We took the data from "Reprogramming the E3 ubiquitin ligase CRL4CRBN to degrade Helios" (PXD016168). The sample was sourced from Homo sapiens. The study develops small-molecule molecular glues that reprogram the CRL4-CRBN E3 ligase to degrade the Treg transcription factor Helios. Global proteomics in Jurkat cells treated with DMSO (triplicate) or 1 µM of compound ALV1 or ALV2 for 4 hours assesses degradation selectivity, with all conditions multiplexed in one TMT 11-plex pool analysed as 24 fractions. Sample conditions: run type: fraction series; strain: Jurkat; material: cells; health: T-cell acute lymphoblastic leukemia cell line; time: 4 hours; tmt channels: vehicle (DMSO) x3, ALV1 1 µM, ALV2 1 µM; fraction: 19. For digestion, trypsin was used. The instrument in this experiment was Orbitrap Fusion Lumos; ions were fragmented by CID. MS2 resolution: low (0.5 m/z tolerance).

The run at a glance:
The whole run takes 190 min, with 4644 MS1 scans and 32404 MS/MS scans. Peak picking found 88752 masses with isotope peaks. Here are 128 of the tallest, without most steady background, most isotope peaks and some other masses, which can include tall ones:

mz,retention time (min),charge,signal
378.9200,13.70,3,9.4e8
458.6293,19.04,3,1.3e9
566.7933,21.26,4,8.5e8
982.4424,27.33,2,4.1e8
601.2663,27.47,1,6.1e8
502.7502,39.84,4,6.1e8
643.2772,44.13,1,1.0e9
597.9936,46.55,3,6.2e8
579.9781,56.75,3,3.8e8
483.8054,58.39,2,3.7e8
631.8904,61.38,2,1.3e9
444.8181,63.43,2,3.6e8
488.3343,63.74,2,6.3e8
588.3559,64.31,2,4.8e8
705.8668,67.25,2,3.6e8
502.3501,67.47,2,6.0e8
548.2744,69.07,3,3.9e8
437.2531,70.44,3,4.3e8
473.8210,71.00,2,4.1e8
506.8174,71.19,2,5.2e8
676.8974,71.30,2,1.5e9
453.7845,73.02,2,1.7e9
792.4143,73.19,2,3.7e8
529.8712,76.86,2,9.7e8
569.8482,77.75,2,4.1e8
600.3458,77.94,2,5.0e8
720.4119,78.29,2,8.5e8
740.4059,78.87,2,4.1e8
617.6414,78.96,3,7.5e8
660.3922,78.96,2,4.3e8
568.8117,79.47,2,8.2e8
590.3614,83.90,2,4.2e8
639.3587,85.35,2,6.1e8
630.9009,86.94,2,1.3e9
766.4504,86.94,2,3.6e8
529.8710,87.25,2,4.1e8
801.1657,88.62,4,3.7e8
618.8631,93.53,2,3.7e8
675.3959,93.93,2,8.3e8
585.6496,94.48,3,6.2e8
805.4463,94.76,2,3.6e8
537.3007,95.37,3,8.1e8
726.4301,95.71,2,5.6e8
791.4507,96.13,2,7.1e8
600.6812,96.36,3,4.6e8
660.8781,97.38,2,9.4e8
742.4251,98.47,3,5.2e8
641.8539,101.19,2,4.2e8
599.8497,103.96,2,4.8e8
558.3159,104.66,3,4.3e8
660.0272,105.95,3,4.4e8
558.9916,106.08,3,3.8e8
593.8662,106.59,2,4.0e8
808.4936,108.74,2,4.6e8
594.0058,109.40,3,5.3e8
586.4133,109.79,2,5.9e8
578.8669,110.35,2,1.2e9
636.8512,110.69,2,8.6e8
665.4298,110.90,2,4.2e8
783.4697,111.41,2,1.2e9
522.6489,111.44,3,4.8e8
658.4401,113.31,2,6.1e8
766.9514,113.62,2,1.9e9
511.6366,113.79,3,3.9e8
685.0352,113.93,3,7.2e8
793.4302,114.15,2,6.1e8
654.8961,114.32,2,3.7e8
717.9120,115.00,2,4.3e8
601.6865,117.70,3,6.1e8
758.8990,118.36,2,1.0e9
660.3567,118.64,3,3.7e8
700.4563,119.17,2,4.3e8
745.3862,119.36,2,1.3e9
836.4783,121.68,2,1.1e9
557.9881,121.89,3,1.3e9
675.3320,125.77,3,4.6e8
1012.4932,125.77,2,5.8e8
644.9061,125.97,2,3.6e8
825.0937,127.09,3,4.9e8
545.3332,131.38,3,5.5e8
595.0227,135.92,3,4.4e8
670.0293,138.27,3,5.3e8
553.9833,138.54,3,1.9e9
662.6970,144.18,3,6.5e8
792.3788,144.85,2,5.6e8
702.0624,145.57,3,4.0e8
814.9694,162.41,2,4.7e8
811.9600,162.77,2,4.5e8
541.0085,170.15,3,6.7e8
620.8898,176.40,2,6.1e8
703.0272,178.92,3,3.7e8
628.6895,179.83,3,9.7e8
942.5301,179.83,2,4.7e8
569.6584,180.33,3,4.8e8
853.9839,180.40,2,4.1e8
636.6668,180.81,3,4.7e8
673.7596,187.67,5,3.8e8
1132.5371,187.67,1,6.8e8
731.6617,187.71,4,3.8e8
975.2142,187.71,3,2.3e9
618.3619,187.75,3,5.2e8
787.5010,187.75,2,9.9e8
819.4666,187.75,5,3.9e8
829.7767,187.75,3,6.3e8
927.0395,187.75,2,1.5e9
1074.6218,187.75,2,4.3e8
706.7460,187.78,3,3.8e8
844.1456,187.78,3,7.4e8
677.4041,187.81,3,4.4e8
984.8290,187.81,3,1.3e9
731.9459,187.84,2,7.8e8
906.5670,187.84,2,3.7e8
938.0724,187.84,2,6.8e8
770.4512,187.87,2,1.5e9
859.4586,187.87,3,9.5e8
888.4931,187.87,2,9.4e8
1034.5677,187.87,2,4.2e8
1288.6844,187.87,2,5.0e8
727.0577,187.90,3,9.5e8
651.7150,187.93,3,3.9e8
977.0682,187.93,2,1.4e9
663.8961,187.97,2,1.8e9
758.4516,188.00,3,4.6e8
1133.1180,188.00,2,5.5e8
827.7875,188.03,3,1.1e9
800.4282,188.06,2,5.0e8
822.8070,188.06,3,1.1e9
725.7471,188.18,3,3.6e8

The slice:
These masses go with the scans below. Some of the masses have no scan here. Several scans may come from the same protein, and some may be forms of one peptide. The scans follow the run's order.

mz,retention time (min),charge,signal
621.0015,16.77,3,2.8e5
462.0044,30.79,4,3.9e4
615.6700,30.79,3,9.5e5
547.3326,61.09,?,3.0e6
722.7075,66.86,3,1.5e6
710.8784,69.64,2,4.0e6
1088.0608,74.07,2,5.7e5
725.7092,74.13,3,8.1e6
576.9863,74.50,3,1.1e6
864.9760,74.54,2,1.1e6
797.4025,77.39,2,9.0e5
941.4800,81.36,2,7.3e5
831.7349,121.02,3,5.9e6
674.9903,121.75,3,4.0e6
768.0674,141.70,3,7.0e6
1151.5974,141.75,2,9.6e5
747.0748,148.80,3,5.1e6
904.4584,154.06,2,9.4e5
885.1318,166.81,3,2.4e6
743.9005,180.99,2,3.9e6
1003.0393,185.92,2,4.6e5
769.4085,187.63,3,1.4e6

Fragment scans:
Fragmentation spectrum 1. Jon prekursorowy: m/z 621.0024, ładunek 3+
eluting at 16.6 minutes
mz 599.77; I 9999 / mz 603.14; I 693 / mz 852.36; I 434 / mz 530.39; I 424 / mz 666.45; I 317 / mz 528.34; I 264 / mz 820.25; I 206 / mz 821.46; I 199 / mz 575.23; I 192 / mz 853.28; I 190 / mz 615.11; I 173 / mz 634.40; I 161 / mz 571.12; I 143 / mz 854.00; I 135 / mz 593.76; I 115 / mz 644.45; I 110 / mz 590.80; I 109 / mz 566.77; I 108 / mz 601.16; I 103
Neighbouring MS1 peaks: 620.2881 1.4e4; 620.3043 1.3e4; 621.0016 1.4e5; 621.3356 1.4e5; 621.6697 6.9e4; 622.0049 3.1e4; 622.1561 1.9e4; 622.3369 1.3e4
Best hit: (+229.16)-SSTRPPAEM(+15.99)EPGK(+229.16) - 90%
Peak identities:
m/z 530.39: y3
m/z 528.34: b8++
m/z 666.45: b10++

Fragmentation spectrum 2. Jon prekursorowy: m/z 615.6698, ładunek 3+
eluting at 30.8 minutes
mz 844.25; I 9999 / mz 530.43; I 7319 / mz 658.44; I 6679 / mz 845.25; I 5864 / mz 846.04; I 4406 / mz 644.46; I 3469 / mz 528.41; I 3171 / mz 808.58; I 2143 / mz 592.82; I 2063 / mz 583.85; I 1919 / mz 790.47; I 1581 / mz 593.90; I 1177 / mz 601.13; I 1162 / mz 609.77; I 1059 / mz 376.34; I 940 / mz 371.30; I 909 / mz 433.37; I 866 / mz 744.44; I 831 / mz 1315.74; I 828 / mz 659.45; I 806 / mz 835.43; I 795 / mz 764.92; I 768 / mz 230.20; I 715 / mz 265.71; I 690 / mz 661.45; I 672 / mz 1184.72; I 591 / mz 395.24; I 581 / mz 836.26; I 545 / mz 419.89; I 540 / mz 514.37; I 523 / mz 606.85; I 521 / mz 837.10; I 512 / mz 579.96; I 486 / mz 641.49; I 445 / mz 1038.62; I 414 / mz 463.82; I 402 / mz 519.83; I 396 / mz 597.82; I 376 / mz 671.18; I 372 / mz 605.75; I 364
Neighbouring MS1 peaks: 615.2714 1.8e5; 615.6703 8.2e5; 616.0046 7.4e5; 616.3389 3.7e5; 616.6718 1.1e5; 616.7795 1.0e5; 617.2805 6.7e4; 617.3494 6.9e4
Compared with scan 1, this peptide measures about 16.00 Da lighter. Shared peaks include that scan's b8++ and y3. Moved by the same mass, divided by the ion's charge: scan 1's b10++ to 658.44.
Best hit: (+229.16)-SSTRPPAEMEPGK(+229.16) - 99%
Peak identities:
m/z 376.34: y1
m/z 433.37: y2
m/z 530.43: y3
m/z 265.71: y3++
m/z 659.45: y4
m/z 790.47: y5
m/z 1184.72: y9
m/z 592.82: y9++
m/z 671.18: y10++
m/z 764.92: y12++
m/z 661.45: b4
m/z 463.82: b7++
m/z 528.41: b8++
m/z 1315.74: b10
m/z 658.44: b10++
m/z 641.49: y4-H2O
m/z 583.85: y9-H2O++
m/z 644.46: b4-NH3
m/z 1038.62: b8-NH3
m/z 609.77: precursor-H2O+++

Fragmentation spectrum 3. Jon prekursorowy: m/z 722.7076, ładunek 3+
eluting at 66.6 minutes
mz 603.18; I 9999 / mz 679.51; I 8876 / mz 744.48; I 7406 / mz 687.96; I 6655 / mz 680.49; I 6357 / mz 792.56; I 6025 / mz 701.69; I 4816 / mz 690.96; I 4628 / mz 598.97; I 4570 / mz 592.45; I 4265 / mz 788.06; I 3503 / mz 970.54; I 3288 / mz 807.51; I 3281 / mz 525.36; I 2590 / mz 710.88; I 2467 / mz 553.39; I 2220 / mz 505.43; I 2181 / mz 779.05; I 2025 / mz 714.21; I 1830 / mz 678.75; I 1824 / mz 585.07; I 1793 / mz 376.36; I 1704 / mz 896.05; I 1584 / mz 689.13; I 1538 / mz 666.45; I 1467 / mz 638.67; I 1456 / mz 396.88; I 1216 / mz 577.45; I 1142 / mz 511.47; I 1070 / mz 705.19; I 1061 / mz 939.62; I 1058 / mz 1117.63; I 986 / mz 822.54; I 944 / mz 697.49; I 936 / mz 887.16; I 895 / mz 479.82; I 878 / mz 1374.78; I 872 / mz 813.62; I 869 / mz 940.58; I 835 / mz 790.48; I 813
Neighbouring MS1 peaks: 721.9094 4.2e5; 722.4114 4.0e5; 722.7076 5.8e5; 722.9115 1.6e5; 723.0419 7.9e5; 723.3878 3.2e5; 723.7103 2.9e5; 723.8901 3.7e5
Best hit: (+229.16)-PIHTNPC(+57.02)FYQSSEK(+229.16) - 99%
Peak identities:
m/z 376.36: y1
m/z 505.43: y2
m/z 592.45: y3
m/z 679.51: y4
m/z 807.51: y5
m/z 970.54: y6
m/z 1117.63: y7
m/z 1374.78: y9
m/z 687.96: y9++
m/z 577.45: b3
m/z 792.56: b5
m/z 396.88: b5++
m/z 525.36: b7++
m/z 598.97: b8++
m/z 744.48: b10++
m/z 788.06: b11++
m/z 896.05: b13++
m/z 790.48: y5-NH3
m/z 779.05: b11-H2O++
m/z 822.54: b12-H2O++
m/z 887.16: b13-H2O++

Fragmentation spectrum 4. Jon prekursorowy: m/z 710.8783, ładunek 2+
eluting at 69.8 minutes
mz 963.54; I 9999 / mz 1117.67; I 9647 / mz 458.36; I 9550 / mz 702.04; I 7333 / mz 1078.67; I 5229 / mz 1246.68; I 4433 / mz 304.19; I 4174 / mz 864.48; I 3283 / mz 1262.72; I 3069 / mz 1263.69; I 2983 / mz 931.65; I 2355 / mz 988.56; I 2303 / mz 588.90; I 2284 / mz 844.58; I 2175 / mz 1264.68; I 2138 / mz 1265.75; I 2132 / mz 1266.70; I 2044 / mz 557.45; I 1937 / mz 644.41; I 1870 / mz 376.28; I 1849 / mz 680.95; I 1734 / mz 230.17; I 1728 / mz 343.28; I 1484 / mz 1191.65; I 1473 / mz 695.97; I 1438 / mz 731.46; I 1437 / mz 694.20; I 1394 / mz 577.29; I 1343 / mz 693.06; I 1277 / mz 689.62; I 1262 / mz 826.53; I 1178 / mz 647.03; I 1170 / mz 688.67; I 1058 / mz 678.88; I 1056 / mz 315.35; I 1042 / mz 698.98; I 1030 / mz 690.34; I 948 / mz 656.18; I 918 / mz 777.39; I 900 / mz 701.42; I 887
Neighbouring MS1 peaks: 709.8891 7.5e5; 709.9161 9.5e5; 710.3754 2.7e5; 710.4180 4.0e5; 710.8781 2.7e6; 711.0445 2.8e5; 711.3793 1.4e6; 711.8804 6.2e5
Best hit: (+229.16)-LDVSSLSGEER - 99%
Peak identities:
m/z 304.19: y2
m/z 577.29: y5
m/z 690.34: y6
m/z 777.39: y7
m/z 864.48: y8
m/z 963.54: y9
m/z 1078.67: y10
m/z 343.28: b1
m/z 458.36: b2
m/z 557.45: b3
m/z 644.41: b4
m/z 731.46: b5
m/z 844.58: b6
m/z 931.65: b7
m/z 988.56: b8
m/z 1117.67: b9
m/z 1246.68: b10
m/z 826.53: b6-H2O
m/z 315.35: a1
m/z 702.04: precursor-H2O++

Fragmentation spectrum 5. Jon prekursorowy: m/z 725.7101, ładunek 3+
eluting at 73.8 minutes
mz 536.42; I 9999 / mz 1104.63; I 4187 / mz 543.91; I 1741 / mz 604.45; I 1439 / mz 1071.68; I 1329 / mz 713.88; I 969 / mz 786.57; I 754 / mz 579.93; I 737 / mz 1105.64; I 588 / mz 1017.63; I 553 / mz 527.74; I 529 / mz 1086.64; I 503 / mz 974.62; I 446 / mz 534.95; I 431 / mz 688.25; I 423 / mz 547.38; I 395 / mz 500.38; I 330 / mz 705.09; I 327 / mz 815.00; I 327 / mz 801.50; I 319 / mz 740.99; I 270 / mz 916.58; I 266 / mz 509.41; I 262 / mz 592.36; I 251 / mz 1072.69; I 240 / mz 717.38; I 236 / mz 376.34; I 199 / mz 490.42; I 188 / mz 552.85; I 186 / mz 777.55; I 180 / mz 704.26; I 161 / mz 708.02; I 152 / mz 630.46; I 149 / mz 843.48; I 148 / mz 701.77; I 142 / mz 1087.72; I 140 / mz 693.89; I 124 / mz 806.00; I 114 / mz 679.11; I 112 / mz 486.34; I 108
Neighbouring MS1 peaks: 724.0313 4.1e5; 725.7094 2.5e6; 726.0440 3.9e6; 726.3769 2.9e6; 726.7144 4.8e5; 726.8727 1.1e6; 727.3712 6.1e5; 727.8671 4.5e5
Best hit: (+229.16)-ENSQLDTSPPC(+57.02)LGGNK(+229.16) - 99%
Peak identities:
m/z 490.42: y2
m/z 547.38: y3
m/z 604.45: y4
m/z 974.62: y7
m/z 1071.68: y8
m/z 536.42: y8++
m/z 579.93: y9++
m/z 801.50: b5
m/z 916.58: b6
m/z 1017.63: b7
m/z 1104.63: b8
m/z 786.57: b12++
m/z 815.00: b13++
m/z 1086.64: b8-H2O
m/z 543.91: b8-H2O++
m/z 592.36: b9-H2O++
m/z 1072.69: y8 iso1
m/z 1087.72: b8-H2O iso1
m/z 1105.64: b8 iso1

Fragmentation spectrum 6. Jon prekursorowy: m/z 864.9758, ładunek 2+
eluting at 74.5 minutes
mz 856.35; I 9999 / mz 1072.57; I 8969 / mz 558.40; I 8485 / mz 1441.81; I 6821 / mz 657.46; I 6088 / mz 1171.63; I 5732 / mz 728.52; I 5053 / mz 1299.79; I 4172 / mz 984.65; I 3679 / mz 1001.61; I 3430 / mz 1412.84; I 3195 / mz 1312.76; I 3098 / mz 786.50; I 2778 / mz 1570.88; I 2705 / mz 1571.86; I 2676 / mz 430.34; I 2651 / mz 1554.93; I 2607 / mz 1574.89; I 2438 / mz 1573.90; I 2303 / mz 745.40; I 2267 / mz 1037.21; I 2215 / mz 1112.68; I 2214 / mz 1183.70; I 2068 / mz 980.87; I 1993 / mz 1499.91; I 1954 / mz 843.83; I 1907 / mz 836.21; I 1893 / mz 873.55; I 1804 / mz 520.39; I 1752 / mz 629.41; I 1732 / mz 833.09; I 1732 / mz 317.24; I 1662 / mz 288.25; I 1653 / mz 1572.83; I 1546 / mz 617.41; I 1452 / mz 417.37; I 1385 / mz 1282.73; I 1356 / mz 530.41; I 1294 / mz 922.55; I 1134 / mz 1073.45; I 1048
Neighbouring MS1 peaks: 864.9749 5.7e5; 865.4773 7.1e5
Best hit: (+229.16)-SLQVAQQQAEELR - 99%
Peak identities:
m/z 288.25: y2
m/z 417.37: y3
m/z 617.41: y5
m/z 745.40: y6
m/z 873.55: y7
m/z 1001.61: y8
m/z 1072.57: y9
m/z 1171.63: y10
m/z 1299.79: y11
m/z 1412.84: y12
m/z 317.24: b1
m/z 430.34: b2
m/z 558.40: b3
m/z 657.46: b4
m/z 728.52: b5
m/z 984.65: b7
m/z 1112.68: b8
m/z 1183.70: b9
m/z 1312.76: b10
m/z 1441.81: b11
m/z 1554.93: b12
m/z 1282.73: y11-NH3
m/z 530.41: a3
m/z 629.41: a4
m/z 856.35: precursor-H2O++
m/z 1073.45: y9 iso1

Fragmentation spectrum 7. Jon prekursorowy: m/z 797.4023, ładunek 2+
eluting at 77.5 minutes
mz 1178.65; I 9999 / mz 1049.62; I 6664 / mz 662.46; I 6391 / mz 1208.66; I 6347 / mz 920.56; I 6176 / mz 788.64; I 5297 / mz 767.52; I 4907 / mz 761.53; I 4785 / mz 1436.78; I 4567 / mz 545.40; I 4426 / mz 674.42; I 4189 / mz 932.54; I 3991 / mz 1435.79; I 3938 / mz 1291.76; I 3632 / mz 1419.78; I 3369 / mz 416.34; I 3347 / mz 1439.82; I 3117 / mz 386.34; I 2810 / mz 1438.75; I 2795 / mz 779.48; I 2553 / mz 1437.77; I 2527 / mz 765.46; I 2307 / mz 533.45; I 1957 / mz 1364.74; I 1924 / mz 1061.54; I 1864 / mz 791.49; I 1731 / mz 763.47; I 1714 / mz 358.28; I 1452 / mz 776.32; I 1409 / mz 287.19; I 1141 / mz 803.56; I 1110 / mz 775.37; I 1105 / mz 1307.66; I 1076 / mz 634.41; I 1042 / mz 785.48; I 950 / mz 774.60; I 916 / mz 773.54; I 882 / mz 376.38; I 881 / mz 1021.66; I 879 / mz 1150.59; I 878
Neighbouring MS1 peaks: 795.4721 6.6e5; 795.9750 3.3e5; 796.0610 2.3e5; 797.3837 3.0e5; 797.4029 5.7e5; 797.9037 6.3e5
Best hit: (+229.16)-GVFEEEEELQR - 99%
Peak identities:
m/z 416.34: y3
m/z 545.40: y4
m/z 674.42: y5
m/z 803.56: y6
m/z 932.54: y7
m/z 1061.54: y8
m/z 1208.66: y9
m/z 1307.66: y10
m/z 287.19: b1
m/z 386.34: b2
m/z 533.45: b3
m/z 662.46: b4
m/z 791.49: b5
m/z 920.56: b6
m/z 1049.62: b7
m/z 1178.65: b8
m/z 1291.76: b9
m/z 1419.78: b10
m/z 785.48: y6-H2O
m/z 773.54: b5-H2O
m/z 358.28: a2
m/z 634.41: a4
m/z 763.47: a5
m/z 1150.59: a8
m/z 788.64: precursor-H2O++

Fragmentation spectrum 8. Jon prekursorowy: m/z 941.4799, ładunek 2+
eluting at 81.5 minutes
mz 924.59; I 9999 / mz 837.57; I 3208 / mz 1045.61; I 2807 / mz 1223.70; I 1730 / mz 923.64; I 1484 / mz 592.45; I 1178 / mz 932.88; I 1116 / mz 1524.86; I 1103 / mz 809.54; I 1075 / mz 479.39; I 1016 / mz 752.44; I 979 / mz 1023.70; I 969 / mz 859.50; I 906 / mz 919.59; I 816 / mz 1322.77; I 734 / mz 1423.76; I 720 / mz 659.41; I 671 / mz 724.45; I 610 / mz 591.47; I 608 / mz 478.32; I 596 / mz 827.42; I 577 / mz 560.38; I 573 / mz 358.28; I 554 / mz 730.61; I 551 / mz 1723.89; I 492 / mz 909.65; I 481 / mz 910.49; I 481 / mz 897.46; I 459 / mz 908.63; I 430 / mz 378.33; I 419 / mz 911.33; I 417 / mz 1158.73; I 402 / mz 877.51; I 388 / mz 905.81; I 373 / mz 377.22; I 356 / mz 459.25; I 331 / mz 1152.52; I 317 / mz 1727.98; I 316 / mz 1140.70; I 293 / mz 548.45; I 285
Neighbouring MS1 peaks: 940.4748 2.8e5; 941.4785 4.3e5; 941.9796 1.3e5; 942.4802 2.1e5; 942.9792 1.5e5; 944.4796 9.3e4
Best hit: (+229.16)-QTTVAEADIFNNSSR - 99%
Peak identities:
m/z 724.45: y6
m/z 837.57: y7
m/z 1023.70: y9
m/z 1152.52: y10
m/z 1223.70: y11
m/z 1322.77: y12
m/z 1423.76: y13
m/z 1524.86: y14
m/z 358.28: b1
m/z 459.25: b2
m/z 659.41: b4
m/z 730.61: b5
m/z 859.50: b6
m/z 1045.61: b8
m/z 1158.73: b9
m/z 1140.70: b9-H2O
m/z 932.88: precursor-H2O++

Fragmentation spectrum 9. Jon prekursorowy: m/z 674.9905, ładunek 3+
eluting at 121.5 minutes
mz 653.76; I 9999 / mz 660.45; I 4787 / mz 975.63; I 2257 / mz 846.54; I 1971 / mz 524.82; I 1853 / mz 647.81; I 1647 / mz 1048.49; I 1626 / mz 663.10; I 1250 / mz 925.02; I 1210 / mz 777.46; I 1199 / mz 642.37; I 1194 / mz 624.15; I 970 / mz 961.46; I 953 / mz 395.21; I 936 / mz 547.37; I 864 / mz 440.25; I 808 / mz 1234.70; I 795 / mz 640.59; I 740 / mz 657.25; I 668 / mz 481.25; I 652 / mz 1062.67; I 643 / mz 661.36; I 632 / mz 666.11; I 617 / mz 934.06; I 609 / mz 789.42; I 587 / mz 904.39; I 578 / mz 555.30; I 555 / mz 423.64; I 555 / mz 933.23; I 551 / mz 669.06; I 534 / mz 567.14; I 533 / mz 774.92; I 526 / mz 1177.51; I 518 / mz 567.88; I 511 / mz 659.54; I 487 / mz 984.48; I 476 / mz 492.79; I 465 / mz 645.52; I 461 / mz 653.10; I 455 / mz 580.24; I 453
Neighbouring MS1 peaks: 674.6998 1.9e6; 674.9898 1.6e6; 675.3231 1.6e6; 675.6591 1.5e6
Best hit: (+229.16)-VFALWESGDM(+15.99)SDQHR - 99%
Peak identities:
m/z 440.25: y3
m/z 555.30: y4
m/z 642.37: y5
m/z 789.42: y6
m/z 395.21: y6++
m/z 904.39: y7
m/z 961.46: y8
m/z 481.25: y8++
m/z 1048.49: y9
m/z 524.82: y9++
m/z 1177.51: y10
m/z 547.37: b3
m/z 660.45: b4
m/z 846.54: b5
m/z 975.63: b6
m/z 1062.67: b7
m/z 1234.70: b9
m/z 925.02: b14++
m/z 580.24: y10-H2O++
m/z 669.06: precursor-H2O+++
m/z 661.36: b4 iso1

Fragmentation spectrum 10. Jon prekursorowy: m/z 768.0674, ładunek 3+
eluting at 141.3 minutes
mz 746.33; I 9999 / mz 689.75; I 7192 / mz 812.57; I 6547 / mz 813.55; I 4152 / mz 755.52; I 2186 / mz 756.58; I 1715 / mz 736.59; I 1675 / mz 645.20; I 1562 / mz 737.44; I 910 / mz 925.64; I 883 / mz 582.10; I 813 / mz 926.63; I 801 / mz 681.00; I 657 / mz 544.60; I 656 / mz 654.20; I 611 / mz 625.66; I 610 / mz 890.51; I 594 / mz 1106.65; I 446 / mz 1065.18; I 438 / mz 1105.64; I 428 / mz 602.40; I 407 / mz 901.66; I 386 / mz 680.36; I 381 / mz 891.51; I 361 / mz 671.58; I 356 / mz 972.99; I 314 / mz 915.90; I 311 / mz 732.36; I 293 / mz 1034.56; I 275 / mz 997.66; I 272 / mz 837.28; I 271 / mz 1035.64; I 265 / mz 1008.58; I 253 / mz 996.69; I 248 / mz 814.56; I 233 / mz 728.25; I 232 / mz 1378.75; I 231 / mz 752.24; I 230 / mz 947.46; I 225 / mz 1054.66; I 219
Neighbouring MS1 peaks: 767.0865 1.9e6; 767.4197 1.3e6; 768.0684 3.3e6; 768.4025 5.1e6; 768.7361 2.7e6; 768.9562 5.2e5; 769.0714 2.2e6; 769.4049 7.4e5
Best hit: (+229.16)-VC(+57.02)LC(+57.02)QGSAGSGAIGPVEAAIR - 90%
Peak identities:
m/z 755.52: y7
m/z 812.57: y8
m/z 925.64: y9
m/z 996.69: y10
m/z 602.40: b3
m/z 890.51: b5
m/z 947.46: b6
m/z 1034.56: b7
m/z 1105.64: b8
m/z 582.10: b9++
m/z 689.75: b12++
m/z 746.33: b13++
m/z 645.20: b11-H2O++
m/z 680.36: b12-H2O++
m/z 813.55: y8 iso1
m/z 891.51: b5 iso1

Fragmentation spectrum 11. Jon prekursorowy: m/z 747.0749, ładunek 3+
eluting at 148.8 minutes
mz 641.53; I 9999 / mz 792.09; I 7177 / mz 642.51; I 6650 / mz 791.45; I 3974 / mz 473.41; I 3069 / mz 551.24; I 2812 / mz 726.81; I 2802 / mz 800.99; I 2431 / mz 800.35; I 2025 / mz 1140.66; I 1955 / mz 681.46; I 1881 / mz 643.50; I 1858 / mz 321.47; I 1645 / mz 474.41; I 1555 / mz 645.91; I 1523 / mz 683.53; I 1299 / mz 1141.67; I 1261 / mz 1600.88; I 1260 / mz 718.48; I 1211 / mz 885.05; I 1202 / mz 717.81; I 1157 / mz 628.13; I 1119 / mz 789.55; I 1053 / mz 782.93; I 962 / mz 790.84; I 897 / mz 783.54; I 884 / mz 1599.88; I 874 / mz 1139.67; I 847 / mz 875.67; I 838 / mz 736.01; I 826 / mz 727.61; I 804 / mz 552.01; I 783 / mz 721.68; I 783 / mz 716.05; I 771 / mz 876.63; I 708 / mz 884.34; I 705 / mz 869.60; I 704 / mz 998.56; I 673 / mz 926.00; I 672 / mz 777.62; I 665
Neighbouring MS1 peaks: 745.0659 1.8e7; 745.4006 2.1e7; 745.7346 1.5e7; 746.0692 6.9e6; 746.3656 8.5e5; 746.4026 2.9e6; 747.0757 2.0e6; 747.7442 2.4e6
Best hit: NEFITLAHVNPQSFPAPK(+229.16) - 99%
Peak identities:
m/z 473.41: y2
m/z 641.53: y4
m/z 321.47: y4++
m/z 875.67: y6
m/z 551.24: y8++
m/z 998.56: y16++
m/z 718.48: b6
m/z 789.55: b7
m/z 1139.67: b10
m/z 726.81: b13++
m/z 800.35: b14++
m/z 884.34: b16++

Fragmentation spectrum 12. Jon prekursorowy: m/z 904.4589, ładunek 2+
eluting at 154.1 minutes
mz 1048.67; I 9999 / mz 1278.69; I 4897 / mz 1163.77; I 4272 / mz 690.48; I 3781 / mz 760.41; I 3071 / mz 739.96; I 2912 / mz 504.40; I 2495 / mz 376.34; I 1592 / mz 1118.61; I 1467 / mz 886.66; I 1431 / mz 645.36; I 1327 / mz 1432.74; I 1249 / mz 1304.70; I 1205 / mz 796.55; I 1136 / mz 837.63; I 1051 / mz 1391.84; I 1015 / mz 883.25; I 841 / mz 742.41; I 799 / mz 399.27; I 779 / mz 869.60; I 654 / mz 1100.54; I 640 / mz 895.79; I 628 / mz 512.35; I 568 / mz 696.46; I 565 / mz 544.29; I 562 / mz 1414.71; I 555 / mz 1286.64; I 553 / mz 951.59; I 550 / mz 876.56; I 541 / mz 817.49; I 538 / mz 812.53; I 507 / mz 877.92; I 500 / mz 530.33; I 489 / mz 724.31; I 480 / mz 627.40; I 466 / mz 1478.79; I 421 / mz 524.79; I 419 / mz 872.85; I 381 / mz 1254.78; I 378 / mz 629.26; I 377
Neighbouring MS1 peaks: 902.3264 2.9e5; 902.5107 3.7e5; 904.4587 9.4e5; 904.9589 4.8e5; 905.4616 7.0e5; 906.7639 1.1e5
Best hit: TDISLDDPNFWQK(+229.16) - 99%
Peak identities:
m/z 376.34: y1
m/z 504.40: y2
m/z 690.48: y3
m/z 837.63: y4
m/z 951.59: y5
m/z 1048.67: y6
m/z 524.79: y6++
m/z 1163.77: y7
m/z 1278.69: y8
m/z 1391.84: y9
m/z 696.46: y9++
m/z 1478.79: y10
m/z 739.96: y10++
m/z 796.55: y11++
m/z 530.33: b5
m/z 645.36: b6
m/z 760.41: b7
m/z 1118.61: b10
m/z 1304.70: b11
m/z 1432.74: b12
m/z 399.27: b4-H2O
m/z 512.35: b5-H2O
m/z 627.40: b6-H2O
m/z 742.41: b7-H2O
m/z 1100.54: b10-H2O
m/z 1286.64: b11-H2O
m/z 1414.71: b12-H2O

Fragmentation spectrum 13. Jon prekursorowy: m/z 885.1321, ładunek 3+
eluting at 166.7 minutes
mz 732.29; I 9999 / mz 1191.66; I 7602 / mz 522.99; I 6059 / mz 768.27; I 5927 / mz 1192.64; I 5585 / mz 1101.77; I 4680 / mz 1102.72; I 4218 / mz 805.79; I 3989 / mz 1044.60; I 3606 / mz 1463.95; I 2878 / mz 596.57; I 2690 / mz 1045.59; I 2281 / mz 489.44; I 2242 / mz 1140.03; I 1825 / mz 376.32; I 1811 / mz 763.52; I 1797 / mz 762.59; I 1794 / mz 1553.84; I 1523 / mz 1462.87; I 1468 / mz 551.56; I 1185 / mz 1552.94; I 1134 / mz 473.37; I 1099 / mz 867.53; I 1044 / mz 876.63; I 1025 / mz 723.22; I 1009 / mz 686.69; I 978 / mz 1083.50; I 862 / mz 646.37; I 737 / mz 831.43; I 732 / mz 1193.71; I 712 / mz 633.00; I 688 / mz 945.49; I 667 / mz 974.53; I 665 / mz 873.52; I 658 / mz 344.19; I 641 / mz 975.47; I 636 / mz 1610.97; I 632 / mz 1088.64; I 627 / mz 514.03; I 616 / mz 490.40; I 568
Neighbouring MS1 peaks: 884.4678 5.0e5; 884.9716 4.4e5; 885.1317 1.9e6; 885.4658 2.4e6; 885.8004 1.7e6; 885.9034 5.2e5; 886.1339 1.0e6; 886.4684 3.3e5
Best hit: (+229.16)-ESAEGQNVFPTYPLEGSELK(+229.16) - 99%
Peak identities:
m/z 376.32: y1
m/z 489.44: y2
m/z 762.59: y5
m/z 1101.77: y8
m/z 551.56: y8++
m/z 633.00: y9++
m/z 1462.87: y11
m/z 732.29: y11++
m/z 805.79: y12++
m/z 646.37: b4
m/z 831.43: b6
m/z 945.49: b7
m/z 473.37: b7++
m/z 1044.60: b8
m/z 522.99: b8++
m/z 1191.66: b9
m/z 596.57: b9++
m/z 1552.94: b12
m/z 1083.50: b18++
m/z 723.22: y11-H2O++
m/z 686.69: b11-H2O++
m/z 768.27: b12-H2O++
m/z 490.40: y2 iso1
m/z 1045.59: b8 iso1
m/z 1192.64: b9 iso1

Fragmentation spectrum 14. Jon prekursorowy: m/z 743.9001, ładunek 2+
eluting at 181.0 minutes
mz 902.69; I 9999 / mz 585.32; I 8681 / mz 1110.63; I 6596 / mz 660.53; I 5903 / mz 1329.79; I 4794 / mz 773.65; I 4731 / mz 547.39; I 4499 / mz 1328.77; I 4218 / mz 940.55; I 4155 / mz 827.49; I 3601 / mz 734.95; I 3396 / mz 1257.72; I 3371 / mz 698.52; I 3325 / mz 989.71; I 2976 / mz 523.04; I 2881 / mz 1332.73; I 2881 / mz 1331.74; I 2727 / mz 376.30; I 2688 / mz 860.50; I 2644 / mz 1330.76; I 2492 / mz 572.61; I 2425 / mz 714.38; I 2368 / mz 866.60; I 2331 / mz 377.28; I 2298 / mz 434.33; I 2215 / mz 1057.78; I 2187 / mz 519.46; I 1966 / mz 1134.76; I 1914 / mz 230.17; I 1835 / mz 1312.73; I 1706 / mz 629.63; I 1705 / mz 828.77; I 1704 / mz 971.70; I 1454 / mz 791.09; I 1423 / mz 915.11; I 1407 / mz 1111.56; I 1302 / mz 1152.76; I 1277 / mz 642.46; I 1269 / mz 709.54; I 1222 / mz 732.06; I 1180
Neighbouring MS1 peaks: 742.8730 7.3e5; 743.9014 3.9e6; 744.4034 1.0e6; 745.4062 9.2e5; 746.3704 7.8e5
Best hit: (+229.16)-FGLLLESYC(+57.02)R - 99%
Peak identities:
m/z 585.32: y4
m/z 714.38: y5
m/z 827.49: y6
m/z 940.55: y7
m/z 1110.63: y9
m/z 377.28: b1
m/z 434.33: b2
m/z 547.39: b3
m/z 660.53: b4
m/z 773.65: b5
m/z 902.69: b6
m/z 989.71: b7
m/z 1152.76: b8
m/z 1312.73: b9
m/z 642.46: b4-H2O
m/z 971.70: b7-H2O
m/z 1134.76: b8-H2O
m/z 519.46: a3
m/z 734.95: precursor-H2O++
m/z 1111.56: y9 iso1

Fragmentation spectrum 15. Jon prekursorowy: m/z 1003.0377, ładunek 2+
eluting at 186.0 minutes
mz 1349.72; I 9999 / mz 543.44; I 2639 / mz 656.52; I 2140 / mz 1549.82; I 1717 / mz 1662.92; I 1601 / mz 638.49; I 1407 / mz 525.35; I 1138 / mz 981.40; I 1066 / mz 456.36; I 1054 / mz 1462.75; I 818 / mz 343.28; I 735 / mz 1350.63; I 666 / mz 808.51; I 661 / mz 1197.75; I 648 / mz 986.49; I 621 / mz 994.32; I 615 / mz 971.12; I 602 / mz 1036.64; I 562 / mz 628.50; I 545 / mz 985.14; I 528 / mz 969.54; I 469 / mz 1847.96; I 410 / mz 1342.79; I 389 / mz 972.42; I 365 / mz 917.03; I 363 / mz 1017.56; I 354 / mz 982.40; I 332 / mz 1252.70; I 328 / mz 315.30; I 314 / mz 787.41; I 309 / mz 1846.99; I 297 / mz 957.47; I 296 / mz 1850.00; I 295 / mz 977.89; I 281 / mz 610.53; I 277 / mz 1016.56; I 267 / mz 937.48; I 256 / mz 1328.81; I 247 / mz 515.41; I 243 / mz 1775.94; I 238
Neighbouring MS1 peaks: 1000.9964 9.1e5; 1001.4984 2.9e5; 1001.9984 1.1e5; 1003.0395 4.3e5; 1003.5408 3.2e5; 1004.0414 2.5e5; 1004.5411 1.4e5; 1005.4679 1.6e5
Best hit: (+229.16)-ILSIPSEVEMQC(+57.02)TLR - 99%
Peak identities:
m/z 808.51: y6
m/z 937.48: y7
m/z 1036.64: y8
m/z 1252.70: y10
m/z 1349.72: y11
m/z 1462.75: y12
m/z 1549.82: y13
m/z 1662.92: y14
m/z 343.28: b1
m/z 456.36: b2
m/z 543.44: b3
m/z 656.52: b4
m/z 969.54: b7
m/z 1197.75: b9
m/z 1328.81: b10
m/z 525.35: b3-H2O
m/z 638.49: b4-H2O
m/z 315.30: a1
m/z 515.41: a3
m/z 628.50: a4
m/z 994.32: precursor-H2O++
m/z 1350.63: y11 iso1

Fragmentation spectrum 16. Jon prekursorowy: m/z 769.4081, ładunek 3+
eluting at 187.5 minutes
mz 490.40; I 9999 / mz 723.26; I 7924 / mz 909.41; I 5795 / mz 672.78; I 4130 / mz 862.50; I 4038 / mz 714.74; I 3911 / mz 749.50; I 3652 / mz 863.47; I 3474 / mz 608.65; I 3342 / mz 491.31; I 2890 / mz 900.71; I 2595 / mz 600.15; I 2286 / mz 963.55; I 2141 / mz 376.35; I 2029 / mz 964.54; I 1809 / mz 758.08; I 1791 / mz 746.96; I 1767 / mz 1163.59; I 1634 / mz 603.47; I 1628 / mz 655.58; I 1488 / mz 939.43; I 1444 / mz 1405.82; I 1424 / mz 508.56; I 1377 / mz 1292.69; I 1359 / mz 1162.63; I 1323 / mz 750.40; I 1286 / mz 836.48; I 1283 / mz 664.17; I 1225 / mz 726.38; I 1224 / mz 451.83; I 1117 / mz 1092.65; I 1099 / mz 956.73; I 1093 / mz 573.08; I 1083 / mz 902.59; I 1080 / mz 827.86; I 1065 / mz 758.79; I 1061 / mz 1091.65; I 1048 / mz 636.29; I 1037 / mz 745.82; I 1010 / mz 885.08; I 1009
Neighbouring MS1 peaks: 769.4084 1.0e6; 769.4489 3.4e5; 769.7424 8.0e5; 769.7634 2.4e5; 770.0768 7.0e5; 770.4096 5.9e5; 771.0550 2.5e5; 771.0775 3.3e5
Best hit: DVYEELLTQAEIQGNINK(+229.16) - 99%
Peak identities:
m/z 376.35: y1
m/z 490.40: y2
m/z 603.47: y3
m/z 902.59: y6
m/z 451.83: y6++
m/z 508.56: y7++
m/z 608.65: y9++
m/z 672.78: y10++
m/z 723.26: y11++
m/z 836.48: y13++
m/z 900.71: y14++
m/z 636.29: b5
m/z 749.50: b6
m/z 862.50: b7
m/z 963.55: b8
m/z 1091.65: b9
m/z 1162.63: b10
m/z 909.41: b16++
m/z 758.08: b13-H2O++
m/z 573.08: y8++ or b10-H2O++
m/z 491.31: y2 iso1
m/z 750.40: b6 iso1

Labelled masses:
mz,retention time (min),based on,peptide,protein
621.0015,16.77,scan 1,(+229.16)-SSTRPPAEM(+15.99)EPGK(+229.16),RABL6
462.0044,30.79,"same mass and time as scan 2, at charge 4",(+229.16)-SSTRPPAEMEPGK(+229.16),RABL6
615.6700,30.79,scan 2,(+229.16)-SSTRPPAEMEPGK(+229.16),RABL6
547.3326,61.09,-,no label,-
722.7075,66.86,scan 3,(+229.16)-PIHTNPC(+57.02)FYQSSEK(+229.16),APLF
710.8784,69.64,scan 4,(+229.16)-LDVSSLSGEER,CHD6
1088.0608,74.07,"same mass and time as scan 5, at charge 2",(+229.16)-ENSQLDTSPPC(+57.02)LGGNK(+229.16),BOLA1
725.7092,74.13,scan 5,(+229.16)-ENSQLDTSPPC(+57.02)LGGNK(+229.16),BOLA1
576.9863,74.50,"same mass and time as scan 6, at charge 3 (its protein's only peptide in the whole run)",(+229.16)-SLQVAQQQAEELR,CROCC (rests on one peptide)
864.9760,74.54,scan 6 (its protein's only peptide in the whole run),(+229.16)-SLQVAQQQAEELR,CROCC (rests on one peptide)
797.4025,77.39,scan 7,(+229.16)-GVFEEEEELQR,PAPOLA (or a close relative)
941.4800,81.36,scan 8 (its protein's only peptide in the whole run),(+229.16)-QTTVAEADIFNNSSR,SLF2 (rests on one peptide)
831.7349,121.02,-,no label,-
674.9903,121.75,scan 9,(+229.16)-VFALWESGDM(+15.99)SDQHR,POLR3E
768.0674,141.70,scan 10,(+229.16)-VC(+57.02)LC(+57.02)QGSAGSGAIGPVEAAIR,BOLA1
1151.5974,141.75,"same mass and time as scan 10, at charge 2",(+229.16)-VC(+57.02)LC(+57.02)QGSAGSGAIGPVEAAIR,BOLA1
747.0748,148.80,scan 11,NEFITLAHVNPQSFPAPK(+229.16),PAPOLA (or a close relative)
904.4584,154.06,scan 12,TDISLDDPNFWQK(+229.16),CHD6 (or a close relative)
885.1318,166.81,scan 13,(+229.16)-ESAEGQNVFPTYPLEGSELK(+229.16),CHD6
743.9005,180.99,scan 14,(+229.16)-FGLLLESYC(+57.02)R,PIK3CA
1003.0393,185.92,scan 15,(+229.16)-ILSIPSEVEMQC(+57.02)TLR,APLF
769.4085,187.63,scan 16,DVYEELLTQAEIQGNINK(+229.16),IQGAP1

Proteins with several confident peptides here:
- Scans 3 and 15: 2 peptides of Aprataxin and PNK-like factor (APLF, Q8IW19). These scans cover residues 56-69 and 100-114 of its 511 residues.
- Scans 4, 12 and 13: 3 peptides of Chromodomain-helicase-DNA-binding protein 6 (CHD6, Q8TD26). These scans cover residues 1013-1025, 2002-2021 and 2396-2406 of its 2715 residues. 1 of the peptides could also come from a close relative.
- Scans 5 and 10: 2 peptides of BolA-like protein 1 (BOLA1, Q9Y3E2). These scans cover residues 17-37 and 116-131 of its 137 residues.
- Scans 7 and 11: 2 peptides of Poly(A) polymerase alpha (PAPOLA, P51003). These scans cover residues 50-60 and 408-425 of its 745 residues. Each could also come from a close relative.